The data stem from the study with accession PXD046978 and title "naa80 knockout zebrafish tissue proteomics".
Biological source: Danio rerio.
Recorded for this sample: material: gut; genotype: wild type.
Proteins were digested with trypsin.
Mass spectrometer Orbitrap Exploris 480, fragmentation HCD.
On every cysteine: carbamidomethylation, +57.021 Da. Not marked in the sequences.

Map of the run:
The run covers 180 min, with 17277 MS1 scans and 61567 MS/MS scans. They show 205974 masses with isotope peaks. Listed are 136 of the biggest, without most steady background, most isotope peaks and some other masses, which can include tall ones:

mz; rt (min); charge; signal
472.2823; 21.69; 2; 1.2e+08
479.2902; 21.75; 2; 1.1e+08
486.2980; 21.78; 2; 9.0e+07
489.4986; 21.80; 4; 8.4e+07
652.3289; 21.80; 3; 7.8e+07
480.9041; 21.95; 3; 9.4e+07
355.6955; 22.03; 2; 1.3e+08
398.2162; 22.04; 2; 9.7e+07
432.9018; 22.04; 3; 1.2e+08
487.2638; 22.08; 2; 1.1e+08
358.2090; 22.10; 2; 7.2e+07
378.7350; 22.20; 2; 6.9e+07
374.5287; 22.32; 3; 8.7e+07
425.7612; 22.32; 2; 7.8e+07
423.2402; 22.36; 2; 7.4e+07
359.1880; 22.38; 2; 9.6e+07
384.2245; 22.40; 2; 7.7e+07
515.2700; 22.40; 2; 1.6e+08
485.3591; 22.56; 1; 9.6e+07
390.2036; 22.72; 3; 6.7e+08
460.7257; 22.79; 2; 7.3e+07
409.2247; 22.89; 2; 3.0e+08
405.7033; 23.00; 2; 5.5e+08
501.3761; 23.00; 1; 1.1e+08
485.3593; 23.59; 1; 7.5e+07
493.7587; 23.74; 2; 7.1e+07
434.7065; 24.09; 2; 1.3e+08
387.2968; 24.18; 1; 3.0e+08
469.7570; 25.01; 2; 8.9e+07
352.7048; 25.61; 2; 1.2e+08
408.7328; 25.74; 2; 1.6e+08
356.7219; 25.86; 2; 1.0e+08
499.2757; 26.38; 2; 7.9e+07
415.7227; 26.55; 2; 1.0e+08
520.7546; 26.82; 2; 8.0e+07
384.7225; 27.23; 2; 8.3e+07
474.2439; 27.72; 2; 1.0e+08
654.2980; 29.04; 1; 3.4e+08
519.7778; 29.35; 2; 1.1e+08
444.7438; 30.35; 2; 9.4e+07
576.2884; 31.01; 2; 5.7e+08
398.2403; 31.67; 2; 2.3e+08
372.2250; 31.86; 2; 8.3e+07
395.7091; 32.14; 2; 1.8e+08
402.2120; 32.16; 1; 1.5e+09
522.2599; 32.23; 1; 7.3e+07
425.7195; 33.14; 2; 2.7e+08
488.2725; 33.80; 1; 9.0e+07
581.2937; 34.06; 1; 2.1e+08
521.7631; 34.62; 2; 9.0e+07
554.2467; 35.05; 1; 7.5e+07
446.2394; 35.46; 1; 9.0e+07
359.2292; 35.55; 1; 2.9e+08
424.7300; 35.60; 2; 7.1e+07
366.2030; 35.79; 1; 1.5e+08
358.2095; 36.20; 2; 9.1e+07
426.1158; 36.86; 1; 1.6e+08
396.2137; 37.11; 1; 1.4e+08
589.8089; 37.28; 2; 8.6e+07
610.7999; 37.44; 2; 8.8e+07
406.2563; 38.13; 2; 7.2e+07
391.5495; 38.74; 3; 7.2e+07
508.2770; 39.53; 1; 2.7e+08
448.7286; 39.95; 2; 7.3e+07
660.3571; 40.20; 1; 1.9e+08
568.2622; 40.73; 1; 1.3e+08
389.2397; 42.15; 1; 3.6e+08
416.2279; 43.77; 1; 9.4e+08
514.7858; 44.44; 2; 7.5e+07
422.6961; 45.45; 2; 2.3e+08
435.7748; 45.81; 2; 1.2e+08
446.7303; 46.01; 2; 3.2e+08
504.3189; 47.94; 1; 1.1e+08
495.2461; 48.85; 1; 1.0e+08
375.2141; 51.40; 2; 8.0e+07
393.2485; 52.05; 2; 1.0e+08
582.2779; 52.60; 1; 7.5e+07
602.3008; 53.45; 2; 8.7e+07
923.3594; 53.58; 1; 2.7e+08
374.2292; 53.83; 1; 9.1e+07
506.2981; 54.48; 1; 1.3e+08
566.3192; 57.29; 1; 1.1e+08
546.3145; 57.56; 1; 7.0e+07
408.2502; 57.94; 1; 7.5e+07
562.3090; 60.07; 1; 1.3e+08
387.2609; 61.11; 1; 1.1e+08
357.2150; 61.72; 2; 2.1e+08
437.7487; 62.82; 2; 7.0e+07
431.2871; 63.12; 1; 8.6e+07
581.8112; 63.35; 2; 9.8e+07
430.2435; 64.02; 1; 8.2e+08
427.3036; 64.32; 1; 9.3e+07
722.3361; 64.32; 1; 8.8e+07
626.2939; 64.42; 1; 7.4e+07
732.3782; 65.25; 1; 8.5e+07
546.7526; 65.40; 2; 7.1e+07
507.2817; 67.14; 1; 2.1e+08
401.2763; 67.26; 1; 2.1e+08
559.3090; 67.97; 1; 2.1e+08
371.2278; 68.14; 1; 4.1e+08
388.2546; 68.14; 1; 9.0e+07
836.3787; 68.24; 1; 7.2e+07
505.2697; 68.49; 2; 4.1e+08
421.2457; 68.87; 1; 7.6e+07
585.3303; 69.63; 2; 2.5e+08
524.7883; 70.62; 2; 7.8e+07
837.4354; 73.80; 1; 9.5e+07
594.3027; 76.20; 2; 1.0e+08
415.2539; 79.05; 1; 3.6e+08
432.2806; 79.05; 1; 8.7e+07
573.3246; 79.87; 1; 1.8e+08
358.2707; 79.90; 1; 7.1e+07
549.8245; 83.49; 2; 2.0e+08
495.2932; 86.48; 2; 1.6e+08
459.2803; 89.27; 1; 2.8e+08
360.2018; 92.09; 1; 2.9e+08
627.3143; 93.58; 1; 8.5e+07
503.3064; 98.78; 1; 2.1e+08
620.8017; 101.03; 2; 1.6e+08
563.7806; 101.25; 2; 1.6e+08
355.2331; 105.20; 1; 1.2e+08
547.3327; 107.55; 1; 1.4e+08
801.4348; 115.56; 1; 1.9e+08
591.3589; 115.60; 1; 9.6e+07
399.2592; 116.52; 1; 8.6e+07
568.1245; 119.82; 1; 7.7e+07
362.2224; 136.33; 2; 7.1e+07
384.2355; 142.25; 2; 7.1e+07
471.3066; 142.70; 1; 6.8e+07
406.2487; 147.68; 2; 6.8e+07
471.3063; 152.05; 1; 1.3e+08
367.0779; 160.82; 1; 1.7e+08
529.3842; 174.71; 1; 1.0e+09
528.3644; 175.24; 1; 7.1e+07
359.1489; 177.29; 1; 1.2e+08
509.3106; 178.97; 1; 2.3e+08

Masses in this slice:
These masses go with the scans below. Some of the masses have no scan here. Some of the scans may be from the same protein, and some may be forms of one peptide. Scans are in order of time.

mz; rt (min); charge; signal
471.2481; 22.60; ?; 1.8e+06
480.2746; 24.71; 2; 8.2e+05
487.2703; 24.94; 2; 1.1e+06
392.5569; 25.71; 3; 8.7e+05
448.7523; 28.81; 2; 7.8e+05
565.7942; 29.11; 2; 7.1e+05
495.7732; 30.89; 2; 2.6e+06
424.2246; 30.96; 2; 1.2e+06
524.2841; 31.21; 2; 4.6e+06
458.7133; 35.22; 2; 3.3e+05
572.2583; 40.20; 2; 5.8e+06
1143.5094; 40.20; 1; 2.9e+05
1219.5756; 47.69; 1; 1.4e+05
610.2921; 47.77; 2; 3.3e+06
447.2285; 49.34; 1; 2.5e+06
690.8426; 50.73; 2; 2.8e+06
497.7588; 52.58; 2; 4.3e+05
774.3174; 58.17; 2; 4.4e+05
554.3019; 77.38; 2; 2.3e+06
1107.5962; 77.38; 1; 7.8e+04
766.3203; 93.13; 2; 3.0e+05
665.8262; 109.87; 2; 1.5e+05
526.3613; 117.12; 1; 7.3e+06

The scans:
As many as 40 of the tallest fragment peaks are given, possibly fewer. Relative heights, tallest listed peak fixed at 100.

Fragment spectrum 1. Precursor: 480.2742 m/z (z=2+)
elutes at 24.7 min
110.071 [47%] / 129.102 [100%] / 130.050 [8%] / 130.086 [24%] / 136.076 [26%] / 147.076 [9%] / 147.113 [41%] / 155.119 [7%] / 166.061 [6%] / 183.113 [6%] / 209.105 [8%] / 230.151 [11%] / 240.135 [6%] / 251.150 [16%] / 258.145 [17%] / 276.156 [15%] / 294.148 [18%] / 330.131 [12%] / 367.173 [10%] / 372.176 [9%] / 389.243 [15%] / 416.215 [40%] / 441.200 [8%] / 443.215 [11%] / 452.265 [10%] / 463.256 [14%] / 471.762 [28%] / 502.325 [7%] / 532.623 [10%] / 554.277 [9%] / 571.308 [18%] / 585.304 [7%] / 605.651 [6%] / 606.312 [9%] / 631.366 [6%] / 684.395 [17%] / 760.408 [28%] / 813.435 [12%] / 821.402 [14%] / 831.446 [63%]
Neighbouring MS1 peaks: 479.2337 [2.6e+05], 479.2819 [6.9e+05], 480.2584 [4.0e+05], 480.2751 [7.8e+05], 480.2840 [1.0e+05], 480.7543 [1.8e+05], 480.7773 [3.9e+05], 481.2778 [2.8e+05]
Interpreted peaks: 129.102 is y_1-H2O | 831.446 is y_7 | 147.113 is y_1 | 471.762 is precursor-NH3++ | 760.408 is y_6 | 130.086 is y_1-NH3 | 571.308 is b_5 | 258.145 is y_2-H2O | 684.395 is b_6 | 389.243 is y_3 | 276.156 is y_2 | 330.131 is int(AEE) | 813.435 is b_7 | 443.215 is int(AEEI) | 372.176 is int(EEI) | 554.277 is b_5-NH3 | 441.200 is b_4-NH3 | 502.325 is y_4 | 183.113 is b_2-NH3 | 631.366 is y_5
Sequence: KAEEILEK
Estimated probability: 99%
Also possible: none close
Source protein: Large ribosomal subunit protein uL5 (rpl11, Q6IQI6)

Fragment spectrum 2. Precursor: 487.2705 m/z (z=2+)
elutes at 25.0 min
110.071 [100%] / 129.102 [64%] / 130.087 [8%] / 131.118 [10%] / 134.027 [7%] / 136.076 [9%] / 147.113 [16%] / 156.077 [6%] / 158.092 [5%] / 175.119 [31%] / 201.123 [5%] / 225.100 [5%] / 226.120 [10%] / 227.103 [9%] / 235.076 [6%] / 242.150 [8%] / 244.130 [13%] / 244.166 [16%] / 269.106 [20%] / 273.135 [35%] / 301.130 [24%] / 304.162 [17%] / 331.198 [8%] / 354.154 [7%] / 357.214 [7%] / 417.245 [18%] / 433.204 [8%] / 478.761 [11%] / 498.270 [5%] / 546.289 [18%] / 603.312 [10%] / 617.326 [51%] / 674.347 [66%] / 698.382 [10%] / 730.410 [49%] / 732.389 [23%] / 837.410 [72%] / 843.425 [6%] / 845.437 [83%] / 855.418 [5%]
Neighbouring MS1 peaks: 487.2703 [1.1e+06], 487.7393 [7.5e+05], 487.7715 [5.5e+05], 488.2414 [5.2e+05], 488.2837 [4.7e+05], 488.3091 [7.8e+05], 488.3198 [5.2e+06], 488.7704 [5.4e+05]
Interpreted peaks: 845.437 is y_7 | 617.326 is y_5 | 730.410 is y_6 | 175.119 is y_1 | 546.289 is y_4 | 304.162 is y_2 | 244.130 is b_2 | 478.761 is precursor-NH3++ | 226.120 is b_2-H2O | 227.103 is b_2-NH3 | 433.204 is y_3 | 357.214 is b_3 | 158.092 is y_1-NH3
Sequence: KDIAIEER
Estimated probability: 99%
Also possible: none close
Source protein: pancreatic elastase (cela1.2, A0A8M1P7N7)

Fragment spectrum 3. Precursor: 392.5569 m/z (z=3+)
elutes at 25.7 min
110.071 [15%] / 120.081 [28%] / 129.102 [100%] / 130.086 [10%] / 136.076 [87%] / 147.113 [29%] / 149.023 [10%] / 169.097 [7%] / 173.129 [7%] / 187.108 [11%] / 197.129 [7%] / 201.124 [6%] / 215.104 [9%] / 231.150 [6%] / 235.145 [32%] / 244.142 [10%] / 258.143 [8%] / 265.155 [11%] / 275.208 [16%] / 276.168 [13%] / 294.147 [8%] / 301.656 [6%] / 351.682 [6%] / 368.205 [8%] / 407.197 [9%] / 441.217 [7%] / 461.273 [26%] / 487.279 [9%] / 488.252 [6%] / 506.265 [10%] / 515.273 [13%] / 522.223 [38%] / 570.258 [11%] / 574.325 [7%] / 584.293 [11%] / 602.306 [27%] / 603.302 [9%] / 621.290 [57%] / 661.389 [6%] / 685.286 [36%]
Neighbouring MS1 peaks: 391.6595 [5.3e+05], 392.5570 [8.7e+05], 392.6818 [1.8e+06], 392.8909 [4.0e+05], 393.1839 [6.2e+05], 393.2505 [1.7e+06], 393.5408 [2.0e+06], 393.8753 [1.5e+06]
Interpreted peaks: 129.102 is y_1-H2O | 147.113 is y_1 | 120.081 is immonium F | 602.306 is b_6 | 461.273 is y_4 | 275.208 is y_2 | 515.273 is b_5 | 187.108 is y_3-NH3++ | 584.293 is b_6-H2O | 130.086 is y_1-NH3 | 487.279 is a_5 | 258.143 is b_5++ | 368.205 is b_4 | 301.656 is b_6++ | 661.389 is y_6
Sequence: GRPGFSIADKK
Estimated probability: 99%
Also possible: none close
Source protein: Large ribosomal subunit protein uL5 (rpl11, Q6IQI6)

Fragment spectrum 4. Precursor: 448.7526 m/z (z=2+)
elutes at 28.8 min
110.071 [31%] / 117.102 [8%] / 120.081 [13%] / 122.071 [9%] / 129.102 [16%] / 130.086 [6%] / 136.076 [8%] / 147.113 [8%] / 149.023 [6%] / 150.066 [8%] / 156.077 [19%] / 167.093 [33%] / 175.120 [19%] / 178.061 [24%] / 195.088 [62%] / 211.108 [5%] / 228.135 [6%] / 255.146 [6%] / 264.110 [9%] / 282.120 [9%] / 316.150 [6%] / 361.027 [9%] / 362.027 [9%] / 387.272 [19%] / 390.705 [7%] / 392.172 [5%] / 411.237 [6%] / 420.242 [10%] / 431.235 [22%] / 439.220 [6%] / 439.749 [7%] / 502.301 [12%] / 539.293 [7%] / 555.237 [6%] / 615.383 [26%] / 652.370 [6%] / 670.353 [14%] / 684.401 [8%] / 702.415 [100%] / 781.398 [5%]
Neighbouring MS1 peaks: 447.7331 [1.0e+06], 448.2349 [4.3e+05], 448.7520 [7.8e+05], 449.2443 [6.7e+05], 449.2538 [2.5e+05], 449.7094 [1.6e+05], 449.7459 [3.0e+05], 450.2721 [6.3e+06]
Interpreted peaks: 702.415 is y_6 | 195.088 is b_2 | 167.093 is a_2 | 110.071 is immonium H | 615.383 is y_5 | 387.272 is y_3 | 175.120 is y_1 | 502.301 is y_4 | 420.242 is y_7++ | 282.120 is b_3 | 264.110 is b_3-H2O | 684.401 is y_6-H2O | 439.749 is precursor-H2O++ | 316.150 is int(SID) | 411.237 is y_7-H2O++
Sequence: GHSIDVIR
Estimated probability: 99%
Also possible: none close
Source protein: UDP glucuronosyltransferase 5 family, polypeptide C3 isoform X4 (ugt5c3, A0AC58HTM5)

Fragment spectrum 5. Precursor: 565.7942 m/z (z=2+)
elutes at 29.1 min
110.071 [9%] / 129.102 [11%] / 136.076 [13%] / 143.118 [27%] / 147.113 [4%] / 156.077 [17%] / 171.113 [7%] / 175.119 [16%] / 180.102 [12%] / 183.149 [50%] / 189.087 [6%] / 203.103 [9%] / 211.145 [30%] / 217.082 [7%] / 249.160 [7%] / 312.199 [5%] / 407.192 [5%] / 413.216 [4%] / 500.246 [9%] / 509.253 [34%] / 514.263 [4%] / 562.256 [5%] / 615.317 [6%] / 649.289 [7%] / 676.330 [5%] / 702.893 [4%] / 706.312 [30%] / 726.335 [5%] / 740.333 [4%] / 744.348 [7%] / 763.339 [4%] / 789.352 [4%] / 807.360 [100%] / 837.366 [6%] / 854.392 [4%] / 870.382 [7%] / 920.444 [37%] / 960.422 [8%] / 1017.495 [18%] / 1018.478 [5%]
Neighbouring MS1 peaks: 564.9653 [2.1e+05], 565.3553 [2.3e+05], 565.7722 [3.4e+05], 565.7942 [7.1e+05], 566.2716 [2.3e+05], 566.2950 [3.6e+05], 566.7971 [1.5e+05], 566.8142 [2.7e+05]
Interpreted peaks: 807.360 is y_8 | 183.149 is a_2 | 920.444 is y_9 | 509.253 is y_10++ | 706.312 is y_7 | 211.145 is b_2 | 1017.495 is y_10 | 175.119 is y_1 | 500.246 is y_10-H2O++ | 217.082 is int(TD) | 649.289 is y_6 | 189.087 is int(TD-CO) | 562.256 is y_5 | 789.352 is y_8-H2O
Sequence: IPITGSGNTDR
Estimated probability: 99%
Also possible: none close
Source protein: UDP glucuronosyltransferase 5 family, polypeptide C3 isoform X4 (ugt5c3, A0AC58HTM5)

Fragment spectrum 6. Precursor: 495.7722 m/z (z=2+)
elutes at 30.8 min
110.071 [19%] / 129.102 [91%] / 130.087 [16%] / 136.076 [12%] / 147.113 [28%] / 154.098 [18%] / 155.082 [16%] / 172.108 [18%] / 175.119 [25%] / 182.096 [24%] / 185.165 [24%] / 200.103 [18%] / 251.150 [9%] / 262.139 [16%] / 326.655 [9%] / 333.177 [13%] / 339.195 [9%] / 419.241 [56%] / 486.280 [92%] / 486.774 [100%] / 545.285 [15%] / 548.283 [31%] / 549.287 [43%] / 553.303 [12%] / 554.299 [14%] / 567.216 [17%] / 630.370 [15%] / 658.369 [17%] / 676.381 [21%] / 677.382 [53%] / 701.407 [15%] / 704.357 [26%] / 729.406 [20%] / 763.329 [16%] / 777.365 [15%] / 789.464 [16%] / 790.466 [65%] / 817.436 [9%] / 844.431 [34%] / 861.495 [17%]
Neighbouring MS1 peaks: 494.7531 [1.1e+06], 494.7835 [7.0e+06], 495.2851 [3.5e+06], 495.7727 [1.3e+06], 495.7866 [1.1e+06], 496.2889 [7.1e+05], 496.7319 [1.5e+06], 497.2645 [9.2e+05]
Interpreted peaks: 129.102 is y_1-H2O | 844.431 is b_8 | 147.113 is y_1 | 729.406 is b_7 | 658.369 is b_6 | 130.087 is y_1-NH3 | 262.139 is y_2 | 701.407 is a_7 | 630.370 is a_6 | 545.285 is b_5 | 333.177 is y_3
Sequence: RPGFSIADK
Estimated probability: 98%
Also possible: none close
Source protein: Large ribosomal subunit protein uL5 (rpl11, Q6IQI6)

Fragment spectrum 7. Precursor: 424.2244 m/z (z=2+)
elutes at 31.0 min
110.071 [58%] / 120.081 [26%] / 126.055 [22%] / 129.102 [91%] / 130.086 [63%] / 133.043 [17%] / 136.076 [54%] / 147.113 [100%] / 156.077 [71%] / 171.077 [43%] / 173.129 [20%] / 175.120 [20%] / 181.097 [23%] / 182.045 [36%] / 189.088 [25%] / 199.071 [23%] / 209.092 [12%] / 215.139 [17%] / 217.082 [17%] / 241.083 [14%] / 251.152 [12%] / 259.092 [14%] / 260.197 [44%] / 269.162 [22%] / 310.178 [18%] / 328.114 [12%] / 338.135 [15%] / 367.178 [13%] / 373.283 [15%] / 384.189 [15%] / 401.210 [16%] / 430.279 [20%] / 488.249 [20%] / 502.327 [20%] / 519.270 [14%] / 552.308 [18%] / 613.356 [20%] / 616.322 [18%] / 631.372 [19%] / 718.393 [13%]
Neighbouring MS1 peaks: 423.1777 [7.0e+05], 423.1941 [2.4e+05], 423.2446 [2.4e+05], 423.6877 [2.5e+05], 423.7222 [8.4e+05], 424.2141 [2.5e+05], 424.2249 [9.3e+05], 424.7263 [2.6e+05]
Interpreted peaks: 147.113 is y_1 | 129.102 is y_1-H2O | 130.086 is y_1-NH3 | 260.197 is y_2 | 189.088 is a_2 | 199.071 is b_2-H2O | 502.327 is y_4 | 613.356 is y_5-H2O | 631.372 is y_5 | 217.082 is b_2 | 373.283 is y_3 | 718.393 is y_6 | 328.114 is b_3-H2O
Sequence: ESEEILK
Estimated probability: 95%
Also possible: none close
Source protein: UDP glucuronosyltransferase 5 family, polypeptide C3 isoform X4 (ugt5c3, A0AC58HTM5)

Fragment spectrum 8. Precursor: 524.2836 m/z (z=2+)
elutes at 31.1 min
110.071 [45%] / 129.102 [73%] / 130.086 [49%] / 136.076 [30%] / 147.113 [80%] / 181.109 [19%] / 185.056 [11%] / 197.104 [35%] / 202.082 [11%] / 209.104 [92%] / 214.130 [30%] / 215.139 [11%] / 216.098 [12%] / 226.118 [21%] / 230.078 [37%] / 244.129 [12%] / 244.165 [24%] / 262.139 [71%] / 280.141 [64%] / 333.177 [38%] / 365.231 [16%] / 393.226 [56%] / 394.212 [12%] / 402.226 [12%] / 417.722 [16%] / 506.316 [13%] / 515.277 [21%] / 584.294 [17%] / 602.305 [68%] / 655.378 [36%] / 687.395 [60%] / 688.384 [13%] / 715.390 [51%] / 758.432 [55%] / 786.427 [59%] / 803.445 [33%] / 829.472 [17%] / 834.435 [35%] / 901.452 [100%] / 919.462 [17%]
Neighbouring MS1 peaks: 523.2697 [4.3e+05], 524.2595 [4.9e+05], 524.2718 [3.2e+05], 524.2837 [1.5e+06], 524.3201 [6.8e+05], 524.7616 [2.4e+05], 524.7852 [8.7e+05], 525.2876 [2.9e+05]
Against scan 6, this peptide measures about 57.02 Da heavier. Recurring here: that scan's y_1, y_2 and y_3. Moved by the same mass: scan 6's b_5 to 602.305 (b_6 here), b_6 to 715.390 (b_7 here), b_7 to 786.427 (b_8 here), b_8 to 901.452 (b_9 here).
Interpreted peaks: 901.452 is b_9 | 147.113 is y_1 | 129.102 is y_1-H2O | 262.139 is y_2 | 602.305 is b_6 | 687.395 is a_7 | 786.427 is b_8 | 758.432 is a_8 | 715.390 is b_7 | 130.086 is y_1-NH3 | 333.177 is y_3 | 197.104 is b_2-NH3 | 834.435 is y_8 | 214.130 is b_2 | 515.277 is b_5 | 584.294 is b_6-H2O | 417.722 is y_8++ | 244.129 is y_2-H2O
Sequence: GRPGFSIADK
Estimated probability: 99%
Also possible: none close
Source protein: Large ribosomal subunit protein uL5 (rpl11, Q6IQI6)

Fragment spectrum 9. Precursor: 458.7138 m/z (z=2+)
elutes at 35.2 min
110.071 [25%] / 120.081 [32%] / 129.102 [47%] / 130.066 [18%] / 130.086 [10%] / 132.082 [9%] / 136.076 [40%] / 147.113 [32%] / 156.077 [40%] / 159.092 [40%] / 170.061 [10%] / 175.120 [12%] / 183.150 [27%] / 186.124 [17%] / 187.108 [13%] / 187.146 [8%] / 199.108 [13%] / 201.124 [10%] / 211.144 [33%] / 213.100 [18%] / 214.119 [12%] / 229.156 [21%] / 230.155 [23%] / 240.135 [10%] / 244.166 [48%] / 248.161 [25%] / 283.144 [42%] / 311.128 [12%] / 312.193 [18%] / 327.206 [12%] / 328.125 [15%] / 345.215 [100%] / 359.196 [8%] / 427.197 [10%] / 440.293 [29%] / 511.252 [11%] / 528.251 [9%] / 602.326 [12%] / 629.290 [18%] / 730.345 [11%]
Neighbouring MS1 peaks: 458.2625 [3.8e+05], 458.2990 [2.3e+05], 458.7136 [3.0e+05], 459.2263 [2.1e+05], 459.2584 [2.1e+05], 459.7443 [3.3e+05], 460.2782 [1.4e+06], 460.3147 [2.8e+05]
Interpreted peaks: 156.077 is y_1 | 159.092 is immonium W | 110.071 is immonium H | 629.290 is y_6 | 213.100 is y_2 | 328.125 is y_3 | 730.345 is y_7 | 427.197 is y_4 | 528.251 is y_5
Sequence: WTTTVDGH
Estimated probability: 99%
Also possible: none close
Source protein: UDP glucuronosyltransferase 5 family, polypeptide C3 isoform X4 (ugt5c3, A0AC58HTM5)

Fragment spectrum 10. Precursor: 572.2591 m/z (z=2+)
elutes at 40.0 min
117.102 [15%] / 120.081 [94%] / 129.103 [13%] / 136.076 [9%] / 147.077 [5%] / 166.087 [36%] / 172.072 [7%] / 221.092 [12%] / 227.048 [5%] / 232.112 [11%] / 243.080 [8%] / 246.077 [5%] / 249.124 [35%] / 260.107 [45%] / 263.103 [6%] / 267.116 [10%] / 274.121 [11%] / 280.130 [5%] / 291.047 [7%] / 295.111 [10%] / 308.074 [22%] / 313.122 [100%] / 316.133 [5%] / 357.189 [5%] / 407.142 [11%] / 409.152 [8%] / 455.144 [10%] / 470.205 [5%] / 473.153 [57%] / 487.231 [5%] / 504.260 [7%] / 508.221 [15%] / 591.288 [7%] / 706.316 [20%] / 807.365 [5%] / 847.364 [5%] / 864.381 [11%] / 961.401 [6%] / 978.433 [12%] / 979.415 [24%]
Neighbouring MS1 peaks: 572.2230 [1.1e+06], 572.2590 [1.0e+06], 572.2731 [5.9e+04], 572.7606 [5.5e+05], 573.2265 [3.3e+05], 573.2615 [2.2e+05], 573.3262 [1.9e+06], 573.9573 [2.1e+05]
Interpreted peaks: 120.081 is immonium F | 166.087 is y_1 | 706.316 is b_6 | 978.433 is b_9 | 864.381 is b_8 | 591.288 is b_5 | 504.260 is b_4 | 961.401 is b_9-NH3 | 263.103 is y_2-NH3 | 280.130 is y_2 | 487.231 is b_4-NH3 | 807.365 is b_7 | 847.364 is b_8-NH3 | 357.189 is b_3
Sequence: KNNFSDTGNF
Estimated probability: 99%
Also possible: none close
Source protein: Large ribosomal subunit protein uL5 (rpl11, Q6IQI6)

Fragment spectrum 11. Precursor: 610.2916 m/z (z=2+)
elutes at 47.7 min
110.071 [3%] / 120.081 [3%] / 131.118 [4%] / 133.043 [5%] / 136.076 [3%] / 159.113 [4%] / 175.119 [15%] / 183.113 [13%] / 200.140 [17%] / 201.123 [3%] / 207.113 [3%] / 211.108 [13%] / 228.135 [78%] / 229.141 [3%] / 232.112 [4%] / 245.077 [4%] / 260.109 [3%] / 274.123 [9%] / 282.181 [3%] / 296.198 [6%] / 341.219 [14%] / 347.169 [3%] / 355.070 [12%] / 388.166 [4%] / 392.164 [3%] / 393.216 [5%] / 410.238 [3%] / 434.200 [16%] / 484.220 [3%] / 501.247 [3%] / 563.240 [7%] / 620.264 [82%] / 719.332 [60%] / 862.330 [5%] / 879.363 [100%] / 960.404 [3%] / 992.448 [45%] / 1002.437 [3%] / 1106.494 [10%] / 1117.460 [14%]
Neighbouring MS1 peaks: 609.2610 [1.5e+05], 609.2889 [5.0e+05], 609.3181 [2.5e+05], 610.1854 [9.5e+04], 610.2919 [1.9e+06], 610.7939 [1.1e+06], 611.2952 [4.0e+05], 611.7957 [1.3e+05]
Interpreted peaks: 879.363 is y_8 | 620.264 is y_6 | 228.135 is b_2 | 719.332 is y_7 | 992.448 is y_9 | 200.140 is a_2 | 434.200 is y_4 | 175.119 is y_1 | 341.219 is b_3 | 211.108 is b_2-NH3 | 1106.494 is y_10 | 274.123 is int(IC) | 563.240 is y_5 | 133.043 is immonium C(cam) | 862.330 is y_8-NH3 | 388.166 is int(NIC) | 347.169 is y_3 | 501.247 is b_4 | 484.220 is b_4-NH3
Sequence: LNICVGESGDR
Estimated probability: 99%
Also possible: none close
Source protein: Large ribosomal subunit protein uL5 (rpl11, Q6IQI6)

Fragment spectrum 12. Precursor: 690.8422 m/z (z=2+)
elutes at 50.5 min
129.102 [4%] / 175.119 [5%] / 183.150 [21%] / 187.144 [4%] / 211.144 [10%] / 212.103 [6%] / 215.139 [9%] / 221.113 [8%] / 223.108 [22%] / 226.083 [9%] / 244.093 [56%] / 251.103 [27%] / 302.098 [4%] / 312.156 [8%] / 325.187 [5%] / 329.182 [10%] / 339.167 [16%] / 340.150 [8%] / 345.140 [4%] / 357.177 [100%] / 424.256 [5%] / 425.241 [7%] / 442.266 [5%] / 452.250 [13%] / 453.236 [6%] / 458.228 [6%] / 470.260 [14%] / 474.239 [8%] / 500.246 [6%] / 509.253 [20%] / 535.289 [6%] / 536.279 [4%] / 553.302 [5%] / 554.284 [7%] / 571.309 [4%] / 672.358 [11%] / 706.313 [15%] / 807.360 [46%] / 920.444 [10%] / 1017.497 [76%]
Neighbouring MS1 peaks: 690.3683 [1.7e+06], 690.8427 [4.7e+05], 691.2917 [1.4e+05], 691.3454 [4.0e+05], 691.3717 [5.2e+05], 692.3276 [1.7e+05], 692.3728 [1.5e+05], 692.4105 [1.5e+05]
Compared with scan 5, this peptide measures about 250.10 Da heavier. The peaks in common include that scan's y_1, y_7, y_8, y_9, y_10 and y_10++.
Interpreted peaks: 1017.497 is y_10 | 807.360 is y_8 | 251.103 is b_2 | 223.108 is a_2 | 509.253 is y_10++ | 706.313 is y_7 | 920.444 is y_9 | 500.246 is y_10-H2O++ | 175.119 is y_1
Sequence: SYIPITGSGNTDR
Estimated probability: 99%
Also possible: none close
Source protein: UDP glucuronosyltransferase 5 family, polypeptide C3 isoform X4 (ugt5c3, A0AC58HTM5)

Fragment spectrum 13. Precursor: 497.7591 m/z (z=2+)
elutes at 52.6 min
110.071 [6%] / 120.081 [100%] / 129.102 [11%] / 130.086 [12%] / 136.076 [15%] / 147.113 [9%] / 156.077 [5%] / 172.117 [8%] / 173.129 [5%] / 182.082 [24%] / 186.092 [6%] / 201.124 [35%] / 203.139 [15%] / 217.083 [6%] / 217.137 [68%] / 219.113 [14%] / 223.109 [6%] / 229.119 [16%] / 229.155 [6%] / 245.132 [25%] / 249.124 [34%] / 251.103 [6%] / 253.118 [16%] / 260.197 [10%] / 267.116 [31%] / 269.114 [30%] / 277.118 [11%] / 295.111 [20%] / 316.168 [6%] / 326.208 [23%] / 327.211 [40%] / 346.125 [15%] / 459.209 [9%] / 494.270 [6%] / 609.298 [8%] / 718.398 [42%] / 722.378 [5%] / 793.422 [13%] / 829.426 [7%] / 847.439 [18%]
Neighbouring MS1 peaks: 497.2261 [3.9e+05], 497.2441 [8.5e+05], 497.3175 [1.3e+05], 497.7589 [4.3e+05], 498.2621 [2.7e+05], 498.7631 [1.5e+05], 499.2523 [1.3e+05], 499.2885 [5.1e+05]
Compared with scan 7, the neutral mass is about 147.07 Da heavier. Shared peaks include that scan's y_1, y_2 and y_6.
Interpreted peaks: 120.081 is immonium F | 718.398 is y_6 | 249.124 is a_2 | 847.439 is y_7 | 346.125 is int(ESE) | 130.086 is y_1-NH3 | 129.102 is y_1-H2O | 277.118 is b_2 | 260.197 is y_2 | 459.209 is int(SEEI) | 147.113 is y_1 | 829.426 is y_7-H2O
Sequence: FESEEILK
Estimated probability: 98%
Also possible: none close
Source protein: UDP glucuronosyltransferase 5 family, polypeptide C3 isoform X4 (ugt5c3, A0AC58HTM5)

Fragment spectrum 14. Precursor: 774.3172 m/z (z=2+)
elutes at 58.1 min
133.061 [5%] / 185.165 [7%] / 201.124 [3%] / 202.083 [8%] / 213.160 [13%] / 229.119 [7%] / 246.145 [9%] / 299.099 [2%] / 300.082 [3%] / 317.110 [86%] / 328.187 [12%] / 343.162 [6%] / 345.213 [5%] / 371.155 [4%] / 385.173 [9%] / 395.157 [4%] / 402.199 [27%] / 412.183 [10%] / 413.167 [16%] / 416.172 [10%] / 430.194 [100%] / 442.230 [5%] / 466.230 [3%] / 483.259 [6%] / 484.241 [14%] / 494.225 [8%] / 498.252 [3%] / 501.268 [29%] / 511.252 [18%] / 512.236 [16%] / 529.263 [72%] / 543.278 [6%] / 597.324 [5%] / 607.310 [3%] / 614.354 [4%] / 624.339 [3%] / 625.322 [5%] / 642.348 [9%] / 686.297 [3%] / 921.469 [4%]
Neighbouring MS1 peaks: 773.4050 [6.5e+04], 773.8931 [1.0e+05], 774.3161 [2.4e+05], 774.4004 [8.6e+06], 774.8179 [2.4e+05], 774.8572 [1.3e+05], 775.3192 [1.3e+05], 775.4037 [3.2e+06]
Interpreted peaks: -
Sequence: GM(+15.99)DEEFVDDM(+15.99)ISK
Estimated probability: 60%
Also possible: other - 40%
Source protein: UDP glucuronosyltransferase 5 family, polypeptide C3 isoform X4 (ugt5c3, A0AC58HTM5), if the peptide is right

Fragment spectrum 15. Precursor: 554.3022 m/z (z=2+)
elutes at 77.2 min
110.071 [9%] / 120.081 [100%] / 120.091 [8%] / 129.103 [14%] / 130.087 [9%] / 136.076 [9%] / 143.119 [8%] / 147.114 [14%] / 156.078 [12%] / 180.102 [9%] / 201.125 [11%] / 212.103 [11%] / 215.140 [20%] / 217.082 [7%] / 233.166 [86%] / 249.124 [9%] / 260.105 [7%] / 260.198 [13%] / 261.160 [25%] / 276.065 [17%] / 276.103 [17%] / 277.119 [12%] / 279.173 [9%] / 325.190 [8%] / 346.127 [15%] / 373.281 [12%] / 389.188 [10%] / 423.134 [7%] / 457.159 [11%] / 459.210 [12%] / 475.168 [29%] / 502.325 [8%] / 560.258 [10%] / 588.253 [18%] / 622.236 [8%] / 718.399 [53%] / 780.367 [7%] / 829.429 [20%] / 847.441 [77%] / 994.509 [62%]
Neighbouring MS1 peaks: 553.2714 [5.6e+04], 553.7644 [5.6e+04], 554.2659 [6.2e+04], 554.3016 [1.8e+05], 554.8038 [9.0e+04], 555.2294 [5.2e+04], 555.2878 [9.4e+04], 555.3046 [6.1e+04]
Compared with scan 13, the neutral mass is about 113.09 Da heavier. The peaks in common include scan 13's y_1, y_2, y_6 and y_7.
Interpreted peaks: 120.081 is immonium F | 233.166 is a_2 | 847.441 is y_7 | 994.509 is y_8 | 718.399 is y_6 | 475.168 is int(ESEE) | 261.160 is b_2 | 829.429 is y_7-H2O | 346.127 is int(ESE) | 147.114 is y_1 | 129.103 is y_1-H2O | 260.198 is y_2 | 277.119 is int(FE) | 373.281 is y_3 | 459.210 is int(SEEI) | 130.087 is y_1-NH3 | 249.124 is int(FE-CO) | 502.325 is y_4 | 217.082 is int(ES)
Sequence: IFESEEILK
Estimated probability: 99%
Also possible: none close
Source protein: UDP glucuronosyltransferase 5 family, polypeptide C3 isoform X4 (ugt5c3, A0AC58HTM5)

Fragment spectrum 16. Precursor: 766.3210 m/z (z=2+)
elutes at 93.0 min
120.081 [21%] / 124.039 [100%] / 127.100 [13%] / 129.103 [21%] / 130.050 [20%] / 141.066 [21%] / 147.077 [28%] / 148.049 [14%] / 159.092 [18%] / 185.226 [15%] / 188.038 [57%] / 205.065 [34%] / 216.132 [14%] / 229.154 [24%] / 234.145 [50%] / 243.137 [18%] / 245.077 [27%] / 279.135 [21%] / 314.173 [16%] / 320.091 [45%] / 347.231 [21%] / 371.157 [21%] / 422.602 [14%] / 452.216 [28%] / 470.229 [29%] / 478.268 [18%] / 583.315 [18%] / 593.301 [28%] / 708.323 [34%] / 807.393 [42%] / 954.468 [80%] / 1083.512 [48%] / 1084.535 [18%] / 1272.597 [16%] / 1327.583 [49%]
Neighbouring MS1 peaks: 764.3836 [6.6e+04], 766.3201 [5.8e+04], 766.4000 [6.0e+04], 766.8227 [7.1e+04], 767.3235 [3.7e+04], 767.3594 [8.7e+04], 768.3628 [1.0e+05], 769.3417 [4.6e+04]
Interpreted peaks: 954.468 is y_8 | 234.145 is y_2 | 1327.583 is y_11 | 1083.512 is y_9 | 320.091 is b_3 | 807.393 is y_7 | 708.323 is y_6 | 205.065 is b_2 | 593.301 is y_5 | 245.077 is int(DE) | 120.081 is immonium F | 347.231 is y_3 | 141.066 is b_2-CH4SO | 129.103 is y_1-H2O | 478.268 is y_4 | 216.132 is y_2-H2O
Sequence: GM(+15.99)DEEFVDDMISK
Estimated probability: 99%
Also possible: none close
Source protein: UDP glucuronosyltransferase 5 family, polypeptide C3 isoform X4 (ugt5c3, A0AC58HTM5)

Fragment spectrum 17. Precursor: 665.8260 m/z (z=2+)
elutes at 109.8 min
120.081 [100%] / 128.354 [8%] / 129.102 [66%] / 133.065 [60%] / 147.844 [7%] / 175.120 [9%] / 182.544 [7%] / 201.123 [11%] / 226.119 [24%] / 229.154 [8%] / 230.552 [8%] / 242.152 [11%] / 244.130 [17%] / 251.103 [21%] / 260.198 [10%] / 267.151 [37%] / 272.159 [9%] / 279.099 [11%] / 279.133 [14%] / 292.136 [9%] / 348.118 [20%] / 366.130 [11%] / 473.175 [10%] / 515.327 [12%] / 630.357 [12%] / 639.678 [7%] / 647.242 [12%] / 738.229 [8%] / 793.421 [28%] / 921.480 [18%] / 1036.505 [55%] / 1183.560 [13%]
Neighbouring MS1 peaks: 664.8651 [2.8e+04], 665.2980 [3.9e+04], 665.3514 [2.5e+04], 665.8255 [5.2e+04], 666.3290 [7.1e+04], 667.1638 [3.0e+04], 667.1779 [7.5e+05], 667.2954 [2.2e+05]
Interpreted peaks: 120.081 is immonium F | 1036.505 is y_8 | 267.151 is a_2 | 793.421 is y_6 | 251.103 is int(YD-CO) | 921.480 is y_7 | 630.357 is y_5 | 515.327 is y_4 | 279.099 is int(YD) | 175.120 is y_1
Sequence: FFDQYDNLIR
Estimated probability: 99%
Also possible: none close
Source protein: UDP glucuronosyltransferase 5 family, polypeptide C3 isoform X4 (ugt5c3, A0AC58HTM5)

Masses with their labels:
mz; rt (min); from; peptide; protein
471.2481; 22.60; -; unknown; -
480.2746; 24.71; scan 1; KAEEILEK; rpl11
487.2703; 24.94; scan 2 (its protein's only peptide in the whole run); KDIAIEER; cela1.2 (rests on one peptide)
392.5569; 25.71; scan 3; GRPGFSIADKK; rpl11
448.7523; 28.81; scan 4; GHSIDVIR; ugt5c3
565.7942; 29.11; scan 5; IPITGSGNTDR; ugt5c3
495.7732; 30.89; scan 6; RPGFSIADK; rpl11
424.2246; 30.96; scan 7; ESEEILK; ugt5c3
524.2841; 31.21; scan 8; GRPGFSIADK; rpl11
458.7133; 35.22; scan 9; WTTTVDGH; ugt5c3
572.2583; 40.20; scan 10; KNNFSDTGNF; rpl11
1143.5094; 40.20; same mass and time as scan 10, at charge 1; KNNFSDTGNF; rpl11
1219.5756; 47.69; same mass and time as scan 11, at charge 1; LNICVGESGDR; rpl11
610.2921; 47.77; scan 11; LNICVGESGDR; rpl11
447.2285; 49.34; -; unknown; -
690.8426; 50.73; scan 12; SYIPITGSGNTDR; ugt5c3
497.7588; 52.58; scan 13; FESEEILK; ugt5c3
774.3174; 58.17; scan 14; GM(+15.99)DEEFVDDM(+15.99)ISK (uncertain); ugt5c3, if the peptide is right
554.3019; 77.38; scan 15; IFESEEILK; ugt5c3
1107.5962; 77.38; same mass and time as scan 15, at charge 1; IFESEEILK; ugt5c3
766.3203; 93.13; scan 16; GM(+15.99)DEEFVDDMISK; ugt5c3
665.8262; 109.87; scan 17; FFDQYDNLIR; ugt5c3
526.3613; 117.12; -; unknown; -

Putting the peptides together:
- Scans 1, 3, 6, 8, 10 and 11: 6 peptides of Large ribosomal subunit protein uL5 (rpl11, Q6IQI6). These scans cover residues 22-32, 78-85, 96-105 and 135-145 of its 178 residues.
- Scans 4, 5, 7, 9, 12, 13, 15, 16 and 17: 9 peptides of UDP glucuronosyltransferase 5 family, polypeptide C3 isoform X4 (ugt5c3, A0AC58HTM5). These scans cover residues 69-76, 100-112, 151-159, 195-202, 211-223 and 415-424 of its 546 residues. Scan 14 may belong here too.